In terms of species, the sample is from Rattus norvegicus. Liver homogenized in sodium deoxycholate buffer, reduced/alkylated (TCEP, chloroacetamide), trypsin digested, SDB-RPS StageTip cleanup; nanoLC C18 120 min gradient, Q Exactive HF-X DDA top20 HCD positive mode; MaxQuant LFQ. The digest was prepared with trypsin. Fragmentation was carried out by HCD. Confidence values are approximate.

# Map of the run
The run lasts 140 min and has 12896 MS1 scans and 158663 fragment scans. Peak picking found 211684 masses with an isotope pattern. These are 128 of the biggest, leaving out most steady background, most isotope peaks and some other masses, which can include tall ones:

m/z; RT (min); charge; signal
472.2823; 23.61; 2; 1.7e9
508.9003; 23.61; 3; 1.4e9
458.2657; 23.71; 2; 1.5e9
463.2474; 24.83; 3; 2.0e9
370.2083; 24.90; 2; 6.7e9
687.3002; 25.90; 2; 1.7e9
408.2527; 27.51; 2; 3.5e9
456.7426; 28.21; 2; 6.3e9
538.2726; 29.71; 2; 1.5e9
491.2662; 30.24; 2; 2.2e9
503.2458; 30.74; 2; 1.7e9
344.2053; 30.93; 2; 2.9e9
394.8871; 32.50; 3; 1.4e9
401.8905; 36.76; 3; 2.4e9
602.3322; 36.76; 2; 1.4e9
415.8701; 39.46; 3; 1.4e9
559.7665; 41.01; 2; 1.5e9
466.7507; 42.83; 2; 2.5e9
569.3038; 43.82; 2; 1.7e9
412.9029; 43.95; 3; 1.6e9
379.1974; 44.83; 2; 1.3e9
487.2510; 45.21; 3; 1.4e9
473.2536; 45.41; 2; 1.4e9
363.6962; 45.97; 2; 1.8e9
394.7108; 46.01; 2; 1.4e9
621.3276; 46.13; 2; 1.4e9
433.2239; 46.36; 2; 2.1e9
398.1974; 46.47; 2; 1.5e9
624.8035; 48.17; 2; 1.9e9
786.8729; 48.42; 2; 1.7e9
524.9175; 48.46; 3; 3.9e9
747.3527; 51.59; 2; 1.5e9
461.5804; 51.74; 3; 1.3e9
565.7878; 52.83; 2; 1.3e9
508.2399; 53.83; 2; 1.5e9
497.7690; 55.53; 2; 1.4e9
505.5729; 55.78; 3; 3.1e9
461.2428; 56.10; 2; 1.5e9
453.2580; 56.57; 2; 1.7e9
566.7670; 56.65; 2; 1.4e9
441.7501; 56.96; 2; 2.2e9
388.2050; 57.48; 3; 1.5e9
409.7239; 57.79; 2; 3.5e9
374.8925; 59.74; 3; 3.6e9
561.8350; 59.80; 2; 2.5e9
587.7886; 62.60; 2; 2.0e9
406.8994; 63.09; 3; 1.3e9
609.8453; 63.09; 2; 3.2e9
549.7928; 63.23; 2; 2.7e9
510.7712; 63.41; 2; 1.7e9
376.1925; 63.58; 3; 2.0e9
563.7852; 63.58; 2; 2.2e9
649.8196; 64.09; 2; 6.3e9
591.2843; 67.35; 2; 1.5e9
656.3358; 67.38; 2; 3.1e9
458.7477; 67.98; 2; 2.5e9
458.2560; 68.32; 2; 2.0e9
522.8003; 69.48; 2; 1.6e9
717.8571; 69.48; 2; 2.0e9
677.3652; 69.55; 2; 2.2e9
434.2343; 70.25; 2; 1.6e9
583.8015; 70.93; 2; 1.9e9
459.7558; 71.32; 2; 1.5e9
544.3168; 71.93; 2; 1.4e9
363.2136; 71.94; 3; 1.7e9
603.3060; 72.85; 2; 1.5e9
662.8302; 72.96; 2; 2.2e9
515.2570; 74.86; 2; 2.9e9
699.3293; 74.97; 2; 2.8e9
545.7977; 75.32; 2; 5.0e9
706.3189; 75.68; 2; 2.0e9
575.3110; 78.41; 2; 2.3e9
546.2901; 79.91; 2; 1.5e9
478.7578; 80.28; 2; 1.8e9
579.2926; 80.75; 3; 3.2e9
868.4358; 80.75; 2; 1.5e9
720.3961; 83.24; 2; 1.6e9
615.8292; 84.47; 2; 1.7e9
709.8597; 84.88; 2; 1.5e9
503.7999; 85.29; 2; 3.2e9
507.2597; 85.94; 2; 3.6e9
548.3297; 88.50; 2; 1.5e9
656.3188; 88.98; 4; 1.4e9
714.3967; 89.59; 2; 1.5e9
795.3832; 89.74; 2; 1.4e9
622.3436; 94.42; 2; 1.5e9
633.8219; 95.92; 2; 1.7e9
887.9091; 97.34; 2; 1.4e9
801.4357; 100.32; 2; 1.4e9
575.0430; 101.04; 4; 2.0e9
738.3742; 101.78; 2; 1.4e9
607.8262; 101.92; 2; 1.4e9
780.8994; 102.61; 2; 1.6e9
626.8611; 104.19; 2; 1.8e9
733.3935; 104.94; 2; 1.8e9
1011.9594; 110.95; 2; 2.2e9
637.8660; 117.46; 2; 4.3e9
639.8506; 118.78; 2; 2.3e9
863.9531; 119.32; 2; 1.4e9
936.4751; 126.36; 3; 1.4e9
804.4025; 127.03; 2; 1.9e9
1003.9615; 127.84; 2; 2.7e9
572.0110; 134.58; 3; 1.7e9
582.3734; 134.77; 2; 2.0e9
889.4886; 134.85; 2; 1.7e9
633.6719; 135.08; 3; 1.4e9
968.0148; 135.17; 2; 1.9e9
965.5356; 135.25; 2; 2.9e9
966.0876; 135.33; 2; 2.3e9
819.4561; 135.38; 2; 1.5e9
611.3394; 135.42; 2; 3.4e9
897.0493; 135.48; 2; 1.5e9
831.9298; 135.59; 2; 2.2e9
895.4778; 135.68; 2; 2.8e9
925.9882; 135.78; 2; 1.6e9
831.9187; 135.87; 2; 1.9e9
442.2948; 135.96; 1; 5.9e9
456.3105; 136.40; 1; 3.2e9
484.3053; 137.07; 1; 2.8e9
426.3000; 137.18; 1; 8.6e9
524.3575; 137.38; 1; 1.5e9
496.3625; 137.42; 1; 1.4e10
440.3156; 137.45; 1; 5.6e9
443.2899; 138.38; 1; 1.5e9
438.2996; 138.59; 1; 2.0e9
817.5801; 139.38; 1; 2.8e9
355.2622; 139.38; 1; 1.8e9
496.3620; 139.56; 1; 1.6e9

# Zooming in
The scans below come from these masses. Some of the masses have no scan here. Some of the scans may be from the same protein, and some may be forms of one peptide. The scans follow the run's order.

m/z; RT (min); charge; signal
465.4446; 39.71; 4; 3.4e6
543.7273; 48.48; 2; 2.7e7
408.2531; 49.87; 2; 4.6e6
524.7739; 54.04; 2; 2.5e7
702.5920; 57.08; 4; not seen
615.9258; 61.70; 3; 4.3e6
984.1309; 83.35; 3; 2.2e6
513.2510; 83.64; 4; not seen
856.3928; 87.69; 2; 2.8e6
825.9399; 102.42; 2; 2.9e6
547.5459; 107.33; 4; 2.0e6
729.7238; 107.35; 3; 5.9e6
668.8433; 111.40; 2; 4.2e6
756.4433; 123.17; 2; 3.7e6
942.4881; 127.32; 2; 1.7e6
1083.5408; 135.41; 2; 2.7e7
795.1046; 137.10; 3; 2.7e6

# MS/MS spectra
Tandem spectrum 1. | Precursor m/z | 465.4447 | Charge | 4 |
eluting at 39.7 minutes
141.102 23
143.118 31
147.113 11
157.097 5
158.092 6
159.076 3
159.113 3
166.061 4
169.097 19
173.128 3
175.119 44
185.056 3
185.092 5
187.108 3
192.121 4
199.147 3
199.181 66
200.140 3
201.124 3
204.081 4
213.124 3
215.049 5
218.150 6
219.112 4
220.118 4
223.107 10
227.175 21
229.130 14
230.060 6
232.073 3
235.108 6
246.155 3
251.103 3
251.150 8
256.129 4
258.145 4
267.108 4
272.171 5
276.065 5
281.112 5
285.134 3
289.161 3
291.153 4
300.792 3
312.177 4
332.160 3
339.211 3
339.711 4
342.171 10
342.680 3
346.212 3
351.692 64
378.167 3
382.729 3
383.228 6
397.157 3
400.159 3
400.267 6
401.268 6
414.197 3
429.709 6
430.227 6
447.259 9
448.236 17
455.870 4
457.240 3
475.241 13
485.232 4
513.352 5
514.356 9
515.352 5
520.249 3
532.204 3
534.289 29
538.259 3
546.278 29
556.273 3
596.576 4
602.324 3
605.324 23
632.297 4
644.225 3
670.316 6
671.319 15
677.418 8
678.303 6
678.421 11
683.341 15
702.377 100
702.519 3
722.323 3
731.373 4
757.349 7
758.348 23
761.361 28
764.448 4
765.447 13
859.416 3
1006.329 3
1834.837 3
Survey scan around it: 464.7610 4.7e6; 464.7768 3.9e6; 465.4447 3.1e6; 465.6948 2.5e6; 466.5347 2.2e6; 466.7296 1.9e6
Assignment: AC(+57.02)DFHEDDSVHAYHR [90%]
From: Endonuclease (Endog, A6JTV7)
Annotated peaks: 175.119 -> y1, 546.278 -> y4, 683.341 -> y5, 475.241 -> y3, 342.171 -> y5^2, 158.092 -> y1-NH3, 312.177 -> y2, 204.081 -> a2, 596.576 -> y14^3, 455.870 -> y11^3, 232.073 -> b2

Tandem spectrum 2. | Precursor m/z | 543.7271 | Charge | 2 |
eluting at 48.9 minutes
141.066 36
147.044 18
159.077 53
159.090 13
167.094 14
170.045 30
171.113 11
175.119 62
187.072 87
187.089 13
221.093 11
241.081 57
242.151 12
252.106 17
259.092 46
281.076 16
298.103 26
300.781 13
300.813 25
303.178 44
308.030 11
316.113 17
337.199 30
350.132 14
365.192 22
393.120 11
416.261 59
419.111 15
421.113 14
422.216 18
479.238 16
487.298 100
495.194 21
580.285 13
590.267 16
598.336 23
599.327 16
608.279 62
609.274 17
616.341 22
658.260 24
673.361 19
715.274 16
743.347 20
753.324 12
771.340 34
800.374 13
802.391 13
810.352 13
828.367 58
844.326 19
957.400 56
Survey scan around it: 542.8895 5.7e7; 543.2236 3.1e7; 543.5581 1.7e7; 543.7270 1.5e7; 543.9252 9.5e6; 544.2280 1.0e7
Assignment: EEGGAYW(+31.99)SR [80%]; another sequence or form [20%]
From: Titin (Ttn, A0A8I5ZUN3), if the peptide is right
Annotated peaks: 175.119 -> y1, 828.367 -> y7, 241.081 -> b2-H2O, 957.400 -> y8, 259.092 -> b2, 771.340 -> y6, 298.103 -> b3-H2O, 316.113 -> b3, 810.352 -> y7-H2O, 159.090 -> immonium W, 753.324 -> y6-H2O

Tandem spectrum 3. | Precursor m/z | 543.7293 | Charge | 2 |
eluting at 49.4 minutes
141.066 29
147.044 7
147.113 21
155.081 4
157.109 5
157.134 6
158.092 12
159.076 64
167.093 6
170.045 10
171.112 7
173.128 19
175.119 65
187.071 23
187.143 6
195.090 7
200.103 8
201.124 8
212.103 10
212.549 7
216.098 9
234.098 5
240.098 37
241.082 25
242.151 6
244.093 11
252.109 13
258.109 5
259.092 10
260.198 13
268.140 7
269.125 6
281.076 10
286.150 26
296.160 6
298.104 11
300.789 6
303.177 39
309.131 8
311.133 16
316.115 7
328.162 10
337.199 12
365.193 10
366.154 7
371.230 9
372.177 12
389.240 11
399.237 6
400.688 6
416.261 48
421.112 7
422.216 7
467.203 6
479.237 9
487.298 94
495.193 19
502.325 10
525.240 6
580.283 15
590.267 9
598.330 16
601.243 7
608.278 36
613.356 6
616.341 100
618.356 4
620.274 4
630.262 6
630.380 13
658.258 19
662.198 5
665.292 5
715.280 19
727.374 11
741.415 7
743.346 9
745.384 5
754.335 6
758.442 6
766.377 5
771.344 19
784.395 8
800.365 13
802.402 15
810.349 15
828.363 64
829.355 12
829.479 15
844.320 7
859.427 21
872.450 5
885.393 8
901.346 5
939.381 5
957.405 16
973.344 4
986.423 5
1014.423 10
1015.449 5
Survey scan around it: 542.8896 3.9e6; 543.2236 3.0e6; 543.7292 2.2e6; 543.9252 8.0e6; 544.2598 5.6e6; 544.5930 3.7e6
Assignment: EEGGAYW(+31.99)SR [80%]; another sequence or form [20%]
From: Titin (Ttn, A0A8I5ZUN3), if the peptide is right
Annotated peaks: 175.119 -> y1, 828.363 -> y7, 241.082 -> b2-H2O, 771.344 -> y6, 957.405 -> y8, 810.349 -> y7-H2O, 158.092 -> y1-NH3, 298.104 -> b3-H2O, 259.092 -> b2, 316.115 -> b3, 157.109 -> y1-H2O

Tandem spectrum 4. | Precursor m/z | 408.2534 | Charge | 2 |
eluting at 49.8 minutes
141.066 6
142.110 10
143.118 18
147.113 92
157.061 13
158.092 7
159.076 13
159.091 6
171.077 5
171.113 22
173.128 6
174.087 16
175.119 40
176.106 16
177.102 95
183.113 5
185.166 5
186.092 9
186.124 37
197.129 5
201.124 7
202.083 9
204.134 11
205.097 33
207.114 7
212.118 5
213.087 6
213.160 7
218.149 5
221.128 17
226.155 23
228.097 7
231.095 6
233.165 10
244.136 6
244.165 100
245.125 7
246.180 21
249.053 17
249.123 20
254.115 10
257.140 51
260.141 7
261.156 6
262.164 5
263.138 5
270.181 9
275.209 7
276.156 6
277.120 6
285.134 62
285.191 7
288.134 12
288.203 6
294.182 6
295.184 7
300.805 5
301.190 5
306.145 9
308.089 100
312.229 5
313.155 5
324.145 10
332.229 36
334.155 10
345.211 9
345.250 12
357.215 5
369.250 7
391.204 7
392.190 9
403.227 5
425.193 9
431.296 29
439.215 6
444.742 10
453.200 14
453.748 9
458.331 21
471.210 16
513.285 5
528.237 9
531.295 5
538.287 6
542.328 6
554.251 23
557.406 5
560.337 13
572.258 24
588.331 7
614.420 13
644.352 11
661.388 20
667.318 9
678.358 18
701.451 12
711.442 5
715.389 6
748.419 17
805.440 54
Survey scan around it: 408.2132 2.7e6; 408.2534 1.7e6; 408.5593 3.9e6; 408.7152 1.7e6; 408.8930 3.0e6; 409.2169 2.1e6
Assignment: NSGVIVVK [90%]
From: Copine 3 (Cpne3, D3ZLA3)
Annotated peaks: 147.113 -> y1, 246.180 -> y2, 458.331 -> y4, 174.087 -> a2, 614.420 -> y6, 345.250 -> y3, 701.451 -> y7, 202.083 -> b2, 557.406 -> y5

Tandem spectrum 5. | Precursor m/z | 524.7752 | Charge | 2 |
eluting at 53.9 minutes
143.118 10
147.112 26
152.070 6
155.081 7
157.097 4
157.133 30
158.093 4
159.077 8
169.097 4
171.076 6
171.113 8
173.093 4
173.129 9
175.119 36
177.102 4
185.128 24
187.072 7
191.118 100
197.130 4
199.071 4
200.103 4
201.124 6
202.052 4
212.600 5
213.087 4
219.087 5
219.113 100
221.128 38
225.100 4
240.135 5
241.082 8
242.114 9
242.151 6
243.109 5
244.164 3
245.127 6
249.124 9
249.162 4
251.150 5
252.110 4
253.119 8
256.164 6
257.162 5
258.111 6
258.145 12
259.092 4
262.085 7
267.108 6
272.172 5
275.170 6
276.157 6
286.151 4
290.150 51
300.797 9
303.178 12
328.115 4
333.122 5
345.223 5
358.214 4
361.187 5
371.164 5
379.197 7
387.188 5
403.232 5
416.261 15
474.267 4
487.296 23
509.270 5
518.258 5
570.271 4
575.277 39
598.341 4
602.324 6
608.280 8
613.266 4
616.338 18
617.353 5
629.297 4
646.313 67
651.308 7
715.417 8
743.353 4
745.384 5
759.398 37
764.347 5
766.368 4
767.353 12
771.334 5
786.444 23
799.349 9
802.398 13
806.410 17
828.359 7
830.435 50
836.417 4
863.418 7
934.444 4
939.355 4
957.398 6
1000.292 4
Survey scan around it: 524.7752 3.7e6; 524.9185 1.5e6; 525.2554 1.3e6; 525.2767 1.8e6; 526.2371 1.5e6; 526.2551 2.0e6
Assignment: AFAAIGEQNK [90%]; AFAAIGENQK [10%]
From: RCG58531, isoform CRA_b (Lin28b, A6K6U9)
Annotated peaks, assuming the first: 219.113 -> b2, 191.118 -> a2, 290.150 -> b3, 830.435 -> y8, 575.277 -> y5, 759.398 -> y7, 147.112 -> y1, 256.164 -> AAI internal, 242.151 -> AIG internal, 518.258 -> y4, 361.187 -> b4, 403.232 -> FAAI internal, 474.267 -> b5
Another precursor seems to contribute: IGGHGGEYGEEALQR [z=3] - 171.113 -> b2, 175.119 -> y1, 303.178 -> y2, 416.261 -> y3, 487.296 -> y4, 608.280 -> b7, 616.338 -> y5, 745.384 -> y6, 802.398 -> y7, 828.359 -> b9, 957.398 -> b10

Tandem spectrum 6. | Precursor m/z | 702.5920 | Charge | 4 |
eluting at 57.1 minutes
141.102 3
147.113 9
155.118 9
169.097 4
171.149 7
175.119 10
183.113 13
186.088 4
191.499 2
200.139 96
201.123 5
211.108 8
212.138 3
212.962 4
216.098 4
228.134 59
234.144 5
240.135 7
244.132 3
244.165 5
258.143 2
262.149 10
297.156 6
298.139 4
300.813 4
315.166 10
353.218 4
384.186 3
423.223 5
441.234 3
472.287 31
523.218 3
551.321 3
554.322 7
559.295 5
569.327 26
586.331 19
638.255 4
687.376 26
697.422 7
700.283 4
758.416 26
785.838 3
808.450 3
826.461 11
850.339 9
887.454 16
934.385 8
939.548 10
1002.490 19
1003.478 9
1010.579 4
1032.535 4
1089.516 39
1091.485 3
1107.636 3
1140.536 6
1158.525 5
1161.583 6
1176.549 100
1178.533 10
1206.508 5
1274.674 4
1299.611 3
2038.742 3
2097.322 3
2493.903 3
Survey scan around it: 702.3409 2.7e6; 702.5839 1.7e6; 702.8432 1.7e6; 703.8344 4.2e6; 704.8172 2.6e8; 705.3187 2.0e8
Assignment: GQEHADTGDRAESSEEPALEKPPLDK selected as M+1 [90%]
From: Torsin-1A-interacting protein 2 (Tor1aip2, Q6P752)
Annotated peaks: 569.327 -> y5, 826.461 -> y7, 939.548 -> y8, 850.339 -> b16^2, 147.113 -> y1, 934.385 -> b18^2, 554.322 -> y10^2, 697.422 -> y6, 1010.579 -> y9, 638.255 -> b6, 186.088 -> b2, 808.450 -> y7-H2O, 551.321 -> y5-H2O, 1107.636 -> y10, 523.218 -> b5

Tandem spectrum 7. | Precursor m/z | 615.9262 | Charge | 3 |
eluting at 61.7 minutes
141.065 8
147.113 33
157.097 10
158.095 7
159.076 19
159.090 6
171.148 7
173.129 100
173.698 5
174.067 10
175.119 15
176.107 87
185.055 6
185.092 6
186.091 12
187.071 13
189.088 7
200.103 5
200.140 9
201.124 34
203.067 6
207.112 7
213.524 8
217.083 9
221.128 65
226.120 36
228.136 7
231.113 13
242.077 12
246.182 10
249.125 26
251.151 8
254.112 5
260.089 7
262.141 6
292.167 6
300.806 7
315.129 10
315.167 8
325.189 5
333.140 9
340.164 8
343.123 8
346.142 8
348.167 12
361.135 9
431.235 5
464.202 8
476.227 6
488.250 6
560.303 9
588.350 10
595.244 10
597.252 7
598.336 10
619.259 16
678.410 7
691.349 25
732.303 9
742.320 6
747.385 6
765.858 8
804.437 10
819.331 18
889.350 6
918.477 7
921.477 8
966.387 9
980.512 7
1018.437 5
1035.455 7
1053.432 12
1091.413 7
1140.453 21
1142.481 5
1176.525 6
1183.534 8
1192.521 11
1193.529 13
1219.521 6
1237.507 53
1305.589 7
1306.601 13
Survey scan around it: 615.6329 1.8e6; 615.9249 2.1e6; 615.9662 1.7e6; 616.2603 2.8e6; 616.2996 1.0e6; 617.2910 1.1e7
Assignment: FTDSGTPSSFSHMDSDK [99%]
From: Torsin-1A-interacting protein 2 (Tor1aip2, Q6P752)
Annotated peaks: 221.128 -> a2, 1237.507 -> y11, 147.113 -> y1, 249.125 -> b2, 1140.453 -> y10, 819.331 -> y7, 619.259 -> y11^2, 231.113 -> b2-H2O, 1053.432 -> y9, 242.077 -> DSG-H2O internal, 595.244 -> y5, 732.303 -> y6, 966.387 -> y8, 361.135 -> TDSG internal, 346.142 -> b3-H2O, 464.202 -> y4, 260.089 -> DSG internal, 1219.521 -> y11-H2O, 262.141 -> y2

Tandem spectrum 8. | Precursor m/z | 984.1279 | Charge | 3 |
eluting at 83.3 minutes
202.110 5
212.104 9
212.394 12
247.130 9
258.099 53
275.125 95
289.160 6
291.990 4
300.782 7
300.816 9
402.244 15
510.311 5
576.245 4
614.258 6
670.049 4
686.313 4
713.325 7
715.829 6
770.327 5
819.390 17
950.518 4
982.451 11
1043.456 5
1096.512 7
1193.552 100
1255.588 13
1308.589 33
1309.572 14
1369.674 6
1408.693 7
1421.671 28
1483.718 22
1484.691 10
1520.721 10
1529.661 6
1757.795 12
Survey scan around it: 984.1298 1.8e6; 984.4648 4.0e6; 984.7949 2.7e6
Assignment: HHPYSEHVGGDTLVLDPNYSQSDLGGR [90%]
From: Torsin-1A-interacting protein 2 (Tor1aip2, Q6P752)
Annotated peaks: 1193.552 -> y11, 275.125 -> b2, 1308.589 -> y12, 1421.671 -> y13, 819.390 -> y8, 402.244 -> y4, 1757.795 -> b16, 982.451 -> y9, 1520.721 -> y14, 247.130 -> a2, 212.104 -> PN internal, 713.325 -> PYSEHV internal, 1096.512 -> y10, 614.258 -> PYSEH internal, 715.829 -> b13^2, 289.160 -> y3

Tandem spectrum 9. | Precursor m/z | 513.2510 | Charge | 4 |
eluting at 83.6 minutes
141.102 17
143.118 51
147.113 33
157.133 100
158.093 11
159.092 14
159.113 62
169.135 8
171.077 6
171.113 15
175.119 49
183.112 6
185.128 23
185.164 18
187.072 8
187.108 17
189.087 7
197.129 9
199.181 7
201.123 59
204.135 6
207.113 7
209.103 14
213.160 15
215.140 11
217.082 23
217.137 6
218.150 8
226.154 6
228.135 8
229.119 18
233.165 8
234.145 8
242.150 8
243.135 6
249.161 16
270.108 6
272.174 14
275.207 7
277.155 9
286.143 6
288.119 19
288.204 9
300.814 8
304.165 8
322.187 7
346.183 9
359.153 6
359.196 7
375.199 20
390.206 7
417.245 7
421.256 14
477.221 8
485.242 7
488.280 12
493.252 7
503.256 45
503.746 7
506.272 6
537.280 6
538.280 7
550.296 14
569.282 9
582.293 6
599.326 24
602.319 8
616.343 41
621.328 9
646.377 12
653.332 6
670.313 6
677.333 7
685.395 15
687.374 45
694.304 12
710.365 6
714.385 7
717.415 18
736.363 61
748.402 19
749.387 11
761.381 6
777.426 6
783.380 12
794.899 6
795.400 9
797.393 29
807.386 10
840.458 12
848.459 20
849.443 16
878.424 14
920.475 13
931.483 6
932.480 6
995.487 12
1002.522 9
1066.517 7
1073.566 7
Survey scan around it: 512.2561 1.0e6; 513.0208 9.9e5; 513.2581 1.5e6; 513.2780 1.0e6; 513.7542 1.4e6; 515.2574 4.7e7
Assignment: unidentified

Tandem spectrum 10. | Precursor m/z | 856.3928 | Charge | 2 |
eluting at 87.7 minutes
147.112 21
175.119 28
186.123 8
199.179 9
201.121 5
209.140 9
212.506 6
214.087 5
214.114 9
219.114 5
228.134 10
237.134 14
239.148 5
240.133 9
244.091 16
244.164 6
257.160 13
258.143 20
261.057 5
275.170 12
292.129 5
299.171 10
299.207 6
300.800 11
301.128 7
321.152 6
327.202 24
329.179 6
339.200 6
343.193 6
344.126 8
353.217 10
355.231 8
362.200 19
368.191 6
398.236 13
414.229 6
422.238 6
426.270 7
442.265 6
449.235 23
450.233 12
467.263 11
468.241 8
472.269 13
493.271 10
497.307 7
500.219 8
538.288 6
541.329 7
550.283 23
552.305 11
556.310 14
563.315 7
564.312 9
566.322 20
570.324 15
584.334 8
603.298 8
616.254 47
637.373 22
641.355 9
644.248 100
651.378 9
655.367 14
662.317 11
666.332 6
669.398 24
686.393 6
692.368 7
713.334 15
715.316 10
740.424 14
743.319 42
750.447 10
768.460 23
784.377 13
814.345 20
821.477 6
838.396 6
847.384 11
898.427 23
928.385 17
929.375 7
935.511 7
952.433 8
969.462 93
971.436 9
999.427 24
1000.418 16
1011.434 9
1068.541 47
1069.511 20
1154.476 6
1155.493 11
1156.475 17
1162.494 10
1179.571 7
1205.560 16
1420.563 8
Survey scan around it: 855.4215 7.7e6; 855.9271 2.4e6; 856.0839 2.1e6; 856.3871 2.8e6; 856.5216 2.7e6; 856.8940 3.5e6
Assignment: C(+39.99)LSYHVANAYTSSQK [70%]; another sequence or form [30%]
From: Torsin-1A-interacting protein 2 (Tor1aip2, Q6P752), if the peptide is right
Annotated peaks: 644.248 -> b5, 969.462 -> y9, 1068.541 -> y10, 616.254 -> a5, 743.319 -> b6, 999.427 -> b9, 550.283 -> y5, 898.427 -> y8, 449.235 -> y4, 147.112 -> y1, 258.143 -> y2-NH3, 814.345 -> b7, 362.200 -> y3, 928.385 -> b8, 713.334 -> y6, 237.134 -> HV internal, 784.377 -> y7, 257.160 -> y2-H2O, 275.170 -> y2, 847.384 -> prec-H2O^2, 1162.494 -> b10, 715.316 -> a6, 209.140 -> HV-CO internal, 971.436 -> a9, 603.298 -> y11^2, 1420.563 -> b13-NH3, 344.126 -> b3, 952.433 -> y9-NH3, 500.219 -> b9^2, 301.128 -> YH internal, 201.121 -> LS internal

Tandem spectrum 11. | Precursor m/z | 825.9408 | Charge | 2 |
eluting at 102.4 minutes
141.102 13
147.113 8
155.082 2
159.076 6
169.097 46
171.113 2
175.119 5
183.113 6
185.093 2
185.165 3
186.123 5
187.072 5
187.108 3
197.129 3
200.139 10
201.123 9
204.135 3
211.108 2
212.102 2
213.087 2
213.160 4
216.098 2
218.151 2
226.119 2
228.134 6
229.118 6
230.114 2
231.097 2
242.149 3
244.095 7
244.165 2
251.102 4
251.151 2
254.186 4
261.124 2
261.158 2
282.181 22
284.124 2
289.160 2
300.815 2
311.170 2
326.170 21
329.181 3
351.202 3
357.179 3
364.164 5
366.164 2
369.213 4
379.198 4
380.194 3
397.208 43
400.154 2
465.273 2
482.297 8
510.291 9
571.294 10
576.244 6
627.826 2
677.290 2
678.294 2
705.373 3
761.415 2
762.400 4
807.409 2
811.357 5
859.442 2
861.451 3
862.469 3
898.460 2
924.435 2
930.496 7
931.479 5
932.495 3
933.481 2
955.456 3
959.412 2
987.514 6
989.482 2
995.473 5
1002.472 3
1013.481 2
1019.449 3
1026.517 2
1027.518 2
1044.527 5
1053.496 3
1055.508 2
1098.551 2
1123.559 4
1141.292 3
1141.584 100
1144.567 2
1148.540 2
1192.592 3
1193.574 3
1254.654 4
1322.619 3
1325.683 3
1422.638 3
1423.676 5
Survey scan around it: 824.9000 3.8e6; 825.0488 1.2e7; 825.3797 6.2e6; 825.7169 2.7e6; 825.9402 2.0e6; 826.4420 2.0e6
Assignment: DLPALPGGPAGSTGELAK [99%]
From: Endonuclease (Endog, A6JTV7)
Annotated peaks: 1141.584 -> y13, 169.097 -> PA internal, 397.208 -> b4, 282.181 -> LPA internal, 326.170 -> b3, 141.102 -> PA-CO internal, 200.139 -> y2-H2O, 571.294 -> y13^2, 201.123 -> a2, 510.291 -> b5, 147.113 -> y1, 482.297 -> a5, 930.496 -> y10, 229.118 -> b2, 159.076 -> TG internal, 987.514 -> y11, 1044.527 -> y12, 187.072 -> GE internal, 1123.559 -> y13-H2O, 369.213 -> a4, 762.400 -> y8, 1254.654 -> y14, 379.198 -> b4-H2O, 705.373 -> y7, 380.194 -> PGGPA internal, 1325.683 -> y15, 627.826 -> y14^2, 218.151 -> y2, 212.102 -> PGG internal, 155.082 -> PG internal, 1027.518 -> y12-NH3, 216.098 -> AGS internal, 211.108 -> b2-H2O, 226.119 -> GPA internal, 1026.517 -> y12-H2O

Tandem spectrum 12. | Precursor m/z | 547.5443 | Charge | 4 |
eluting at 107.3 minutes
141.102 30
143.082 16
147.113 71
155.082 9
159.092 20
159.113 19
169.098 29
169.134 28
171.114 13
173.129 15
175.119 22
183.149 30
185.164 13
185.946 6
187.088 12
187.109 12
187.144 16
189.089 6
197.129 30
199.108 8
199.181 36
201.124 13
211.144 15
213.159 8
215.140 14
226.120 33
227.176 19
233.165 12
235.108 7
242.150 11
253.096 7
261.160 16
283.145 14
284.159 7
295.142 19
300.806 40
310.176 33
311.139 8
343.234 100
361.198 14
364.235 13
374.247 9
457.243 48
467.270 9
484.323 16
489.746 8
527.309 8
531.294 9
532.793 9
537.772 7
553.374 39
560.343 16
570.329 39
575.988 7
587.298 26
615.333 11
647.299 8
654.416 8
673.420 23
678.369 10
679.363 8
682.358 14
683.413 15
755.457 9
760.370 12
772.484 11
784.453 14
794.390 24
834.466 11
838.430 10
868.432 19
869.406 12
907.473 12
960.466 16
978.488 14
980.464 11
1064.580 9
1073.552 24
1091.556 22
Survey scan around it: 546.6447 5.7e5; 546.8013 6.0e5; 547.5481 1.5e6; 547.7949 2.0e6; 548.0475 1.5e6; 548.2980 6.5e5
Assignment: AAVVHHFESLPAGSTLIFYK [99%]
From: Torsin-1A-interacting protein 2 (Tor1aip2, Q6P752)
Annotated peaks: 147.113 -> y1, 457.243 -> y3, 570.329 -> y4, 226.120 -> PAG internal, 310.176 -> y2, 1073.552 -> b10-H2O, 1091.556 -> b10, 143.082 -> b2, 960.466 -> b9-H2O, 683.413 -> y5, 784.453 -> y6, 978.488 -> b9, 682.358 -> y18^3, 615.333 -> b6, 242.150 -> b3, 374.247 -> LIF internal, 489.746 -> b9^2

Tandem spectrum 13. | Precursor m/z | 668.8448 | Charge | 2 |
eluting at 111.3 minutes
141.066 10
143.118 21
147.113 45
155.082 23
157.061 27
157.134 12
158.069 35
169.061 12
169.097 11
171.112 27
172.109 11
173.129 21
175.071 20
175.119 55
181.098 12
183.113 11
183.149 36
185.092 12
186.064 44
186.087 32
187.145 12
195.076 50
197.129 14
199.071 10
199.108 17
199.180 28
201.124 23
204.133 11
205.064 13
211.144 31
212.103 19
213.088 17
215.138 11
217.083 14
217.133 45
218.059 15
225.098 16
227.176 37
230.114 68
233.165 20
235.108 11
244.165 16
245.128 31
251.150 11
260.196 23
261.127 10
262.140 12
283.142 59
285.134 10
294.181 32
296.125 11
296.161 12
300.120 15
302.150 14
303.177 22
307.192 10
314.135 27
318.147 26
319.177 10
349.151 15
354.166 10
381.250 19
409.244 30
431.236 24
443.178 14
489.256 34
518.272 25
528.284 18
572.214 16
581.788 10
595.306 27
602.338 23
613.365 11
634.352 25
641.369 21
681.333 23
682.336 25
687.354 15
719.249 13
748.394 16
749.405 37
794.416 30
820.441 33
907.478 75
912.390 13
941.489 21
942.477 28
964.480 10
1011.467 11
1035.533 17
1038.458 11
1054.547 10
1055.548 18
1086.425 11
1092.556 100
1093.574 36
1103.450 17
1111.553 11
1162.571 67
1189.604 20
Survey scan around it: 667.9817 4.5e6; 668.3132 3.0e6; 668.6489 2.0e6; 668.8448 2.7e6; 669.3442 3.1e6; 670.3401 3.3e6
Assignment: FPGQSAFLWQR [99%]
From: Torsin-1A-interacting protein 2 (Tor1aip2, Q6P752)
Annotated peaks: 1092.556 -> y9, 907.478 -> y7, 1162.571 -> b10, 283.142 -> PGQ internal, 175.119 -> y1, 217.133 -> a2, 749.405 -> y5, 489.256 -> y3, 820.441 -> y6, 245.128 -> b2, 595.306 -> y10^2, 518.272 -> y8^2, 602.338 -> y4, 303.177 -> y2, 1189.604 -> y10, 1035.533 -> y8, 302.150 -> b3
Another precursor seems to contribute: TQPTDEEM(+15.99)LFIYSHFK [z=3] - 147.113 -> y1, 230.114 -> b2, 294.181 -> y2, 431.236 -> y3, 681.333 -> y5, 794.416 -> y6, 941.489 -> y7

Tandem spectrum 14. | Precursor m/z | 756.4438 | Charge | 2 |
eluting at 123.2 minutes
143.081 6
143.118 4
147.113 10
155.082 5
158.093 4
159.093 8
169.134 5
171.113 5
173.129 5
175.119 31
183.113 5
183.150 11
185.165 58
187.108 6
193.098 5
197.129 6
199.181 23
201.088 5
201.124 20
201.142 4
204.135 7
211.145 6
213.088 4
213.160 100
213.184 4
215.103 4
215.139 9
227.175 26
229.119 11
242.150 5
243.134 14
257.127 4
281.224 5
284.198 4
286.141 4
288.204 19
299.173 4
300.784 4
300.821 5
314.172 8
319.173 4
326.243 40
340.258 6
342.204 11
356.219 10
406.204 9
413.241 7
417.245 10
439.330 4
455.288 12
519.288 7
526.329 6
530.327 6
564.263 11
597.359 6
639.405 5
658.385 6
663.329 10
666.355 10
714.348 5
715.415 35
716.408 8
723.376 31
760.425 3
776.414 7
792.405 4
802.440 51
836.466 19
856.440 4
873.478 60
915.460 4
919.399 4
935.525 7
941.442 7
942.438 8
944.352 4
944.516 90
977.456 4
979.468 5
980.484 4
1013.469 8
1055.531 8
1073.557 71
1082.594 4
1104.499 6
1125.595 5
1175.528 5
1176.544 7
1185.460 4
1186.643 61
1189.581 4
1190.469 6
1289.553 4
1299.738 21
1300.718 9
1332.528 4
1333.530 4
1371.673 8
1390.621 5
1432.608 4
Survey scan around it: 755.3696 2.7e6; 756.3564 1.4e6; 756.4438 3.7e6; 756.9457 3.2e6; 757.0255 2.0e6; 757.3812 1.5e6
Assignment: VLILEAASGQIELR [99%]
From: Endonuclease (Endog, A6JTV7)
Annotated peaks: 213.160 -> b2, 944.516 -> y9, 1073.557 -> y10, 1186.643 -> y11, 873.478 -> y8, 185.165 -> a2, 802.440 -> y7, 326.243 -> b3, 715.415 -> y6, 175.119 -> y1, 227.175 -> LI internal, 199.181 -> LI-CO internal, 1299.738 -> y12, 288.204 -> y2, 243.134 -> LE internal, 417.245 -> y3, 356.219 -> ILE internal, 215.139 -> LE-CO internal, 314.172 -> LEA internal, 658.385 -> y5, 143.081 -> AA internal, 340.258 -> LIL internal, 530.327 -> y4, 639.405 -> b6, 242.150 -> QI internal, 158.093 -> y1-NH3, 439.330 -> b4, 299.173 -> GQI internal
Another precursor seems to contribute: AEFEVHEVYAVDVLVSSGEGK [z=3] - 147.113 -> y1, 201.088 -> b2, 204.135 -> y2, 564.263 -> y6, 663.329 -> y7, 776.414 -> y8, 941.442 -> b8, 1104.499 -> b9

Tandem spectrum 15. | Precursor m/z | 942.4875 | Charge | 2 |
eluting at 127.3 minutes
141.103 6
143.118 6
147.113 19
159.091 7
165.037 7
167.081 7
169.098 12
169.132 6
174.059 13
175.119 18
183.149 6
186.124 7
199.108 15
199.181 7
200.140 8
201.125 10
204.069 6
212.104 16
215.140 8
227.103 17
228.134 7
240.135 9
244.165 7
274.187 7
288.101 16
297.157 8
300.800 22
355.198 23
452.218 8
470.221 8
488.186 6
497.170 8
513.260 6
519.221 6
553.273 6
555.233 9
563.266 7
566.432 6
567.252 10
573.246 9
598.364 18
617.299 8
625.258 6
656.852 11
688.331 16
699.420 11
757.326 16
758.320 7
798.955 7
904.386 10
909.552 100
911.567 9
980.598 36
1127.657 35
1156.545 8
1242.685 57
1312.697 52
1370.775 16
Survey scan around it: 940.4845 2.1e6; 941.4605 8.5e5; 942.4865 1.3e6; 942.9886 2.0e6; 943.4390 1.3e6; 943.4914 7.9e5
Assignment: (+42.01)-MNPEKDFAPLTPNIVR [99%]
From: Protein VAC14 homolog (Vac14, Q80W92)
Annotated peaks: 909.552 -> y8, 1242.685 -> y11, 980.598 -> y9, 1127.657 -> y10, 355.198 -> PEK internal, 175.119 -> y1, 598.364 -> y5, 227.103 -> PE internal, 212.104 -> NP internal, 1370.775 -> y12, 757.326 -> b6, 688.331 -> PEKDFA internal, 288.101 -> b2, 199.108 -> TP internal, 174.059 -> b1, 169.098 -> AP internal, 699.420 -> y6, 904.386 -> b7, 200.140 -> NI-CO internal, 497.170 -> b4-NH3, 215.140 -> LT internal, 274.187 -> y2, 228.134 -> NI internal, 141.103 -> AP-CO internal, 625.258 -> b5-NH3

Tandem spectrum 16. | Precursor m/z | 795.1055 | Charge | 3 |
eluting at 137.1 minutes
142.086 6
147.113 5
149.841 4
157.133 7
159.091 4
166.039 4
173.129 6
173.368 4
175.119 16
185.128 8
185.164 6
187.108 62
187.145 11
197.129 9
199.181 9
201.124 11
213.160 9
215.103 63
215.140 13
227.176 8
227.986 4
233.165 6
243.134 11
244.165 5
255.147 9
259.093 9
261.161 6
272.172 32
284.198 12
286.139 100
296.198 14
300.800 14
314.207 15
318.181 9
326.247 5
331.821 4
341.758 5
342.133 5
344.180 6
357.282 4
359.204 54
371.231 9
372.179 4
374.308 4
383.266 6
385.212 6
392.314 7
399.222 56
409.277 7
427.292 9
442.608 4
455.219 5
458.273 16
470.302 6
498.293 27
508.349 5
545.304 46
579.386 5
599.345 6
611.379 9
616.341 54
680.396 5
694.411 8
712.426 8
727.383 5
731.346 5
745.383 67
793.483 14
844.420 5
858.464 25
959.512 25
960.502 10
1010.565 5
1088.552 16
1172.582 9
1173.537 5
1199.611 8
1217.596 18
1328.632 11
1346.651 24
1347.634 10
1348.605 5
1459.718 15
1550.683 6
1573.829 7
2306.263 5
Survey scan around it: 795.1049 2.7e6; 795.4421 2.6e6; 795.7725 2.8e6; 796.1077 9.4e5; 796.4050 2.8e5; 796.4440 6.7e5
Assignment: DVALVLTVLLEEETLEASVSPR [99%]
From: Torsin-1A-interacting protein 2 (Tor1aip2, Q6P752)
Annotated peaks: 286.139 -> b3, 745.383 -> y7, 215.103 -> b2, 187.108 -> a2, 399.222 -> b4, 616.341 -> y6, 359.204 -> y3, 545.304 -> y5, 272.172 -> y2, 498.293 -> b5, 959.512 -> y9, 858.464 -> y8, 1346.651 -> y12, 1217.596 -> y11, 1088.552 -> y10, 175.119 -> y1, 458.273 -> y4, 314.207 -> VLT internal, 1459.718 -> y13, 793.483 -> b8-H2O, 296.198 -> VLT-H2O internal, 215.140 -> LT internal, 284.198 -> VAL internal, 1328.632 -> y12-H2O, 243.134 -> LE internal, 187.145 -> LT-CO internal, 201.124 -> TV internal, 371.231 -> a4, 255.147 -> y2-NH3, 213.160 -> LV internal, 427.292 -> LVLT internal, 259.093 -> EE internal, 611.379 -> b6, 197.129 -> LT-H2O internal, 199.181 -> LL-CO internal, 185.128 -> AL internal, 712.426 -> b7, 227.176 -> LL internal, 694.411 -> b7-H2O, 1199.611 -> y11-H2O, 157.133 -> AL-CO internal, 383.266 -> VALV internal, 185.164 -> LV-CO internal, 173.129 -> TV-CO internal, 344.180 -> ETL internal, 326.247 -> LVL internal, 727.383 -> y7-H2O, 372.179 -> LEE internal

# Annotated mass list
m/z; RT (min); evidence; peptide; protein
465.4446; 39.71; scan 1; AC(+57.02)DFHEDDSVHAYHR; Endog
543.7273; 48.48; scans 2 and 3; EEGGAYW(+31.99)SR (uncertain); Ttn, if the peptide is right
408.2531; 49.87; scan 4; NSGVIVVK; Cpne3
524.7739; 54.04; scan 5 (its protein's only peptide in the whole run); AFAAIGEQNK; Lin28b (rests on one peptide)
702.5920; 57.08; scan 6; GQEHADTGDRAESSEEPALEKPPLDK selected as M+1; Tor1aip2
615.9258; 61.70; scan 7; FTDSGTPSSFSHMDSDK; Tor1aip2
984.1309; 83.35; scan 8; HHPYSEHVGGDTLVLDPNYSQSDLGGR; Tor1aip2
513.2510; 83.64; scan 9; unassigned; -
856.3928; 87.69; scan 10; C(+39.99)LSYHVANAYTSSQK (uncertain); Tor1aip2, if the peptide is right
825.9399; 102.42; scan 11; DLPALPGGPAGSTGELAK; Endog
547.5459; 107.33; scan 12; AAVVHHFESLPAGSTLIFYK; Tor1aip2
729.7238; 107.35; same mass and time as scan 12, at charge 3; AAVVHHFESLPAGSTLIFYK; Tor1aip2
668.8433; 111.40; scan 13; FPGQSAFLWQR; Tor1aip2
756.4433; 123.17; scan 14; VLILEAASGQIELR; Endog
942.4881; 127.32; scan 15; (+42.01)-MNPEKDFAPLTPNIVR; Vac14
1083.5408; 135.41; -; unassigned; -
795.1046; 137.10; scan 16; DVALVLTVLLEEETLEASVSPR; Tor1aip2

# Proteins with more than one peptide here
- Scans 1, 11 and 14: 3 peptides of Endonuclease (Endog, A6JTV7). These scans cover residues 46-63, 109-123 and 229-242 of its 294 residues.
- Scans 6, 7, 8, 12, 13 and 16: 6 peptides of Torsin-1A-interacting protein 2 (Tor1aip2, Q6P752). These scans cover residues 71-96, 112-138, 374-384, 469-488, 499-520 and 534-550 of its 578 residues. Scan 10 may belong here too.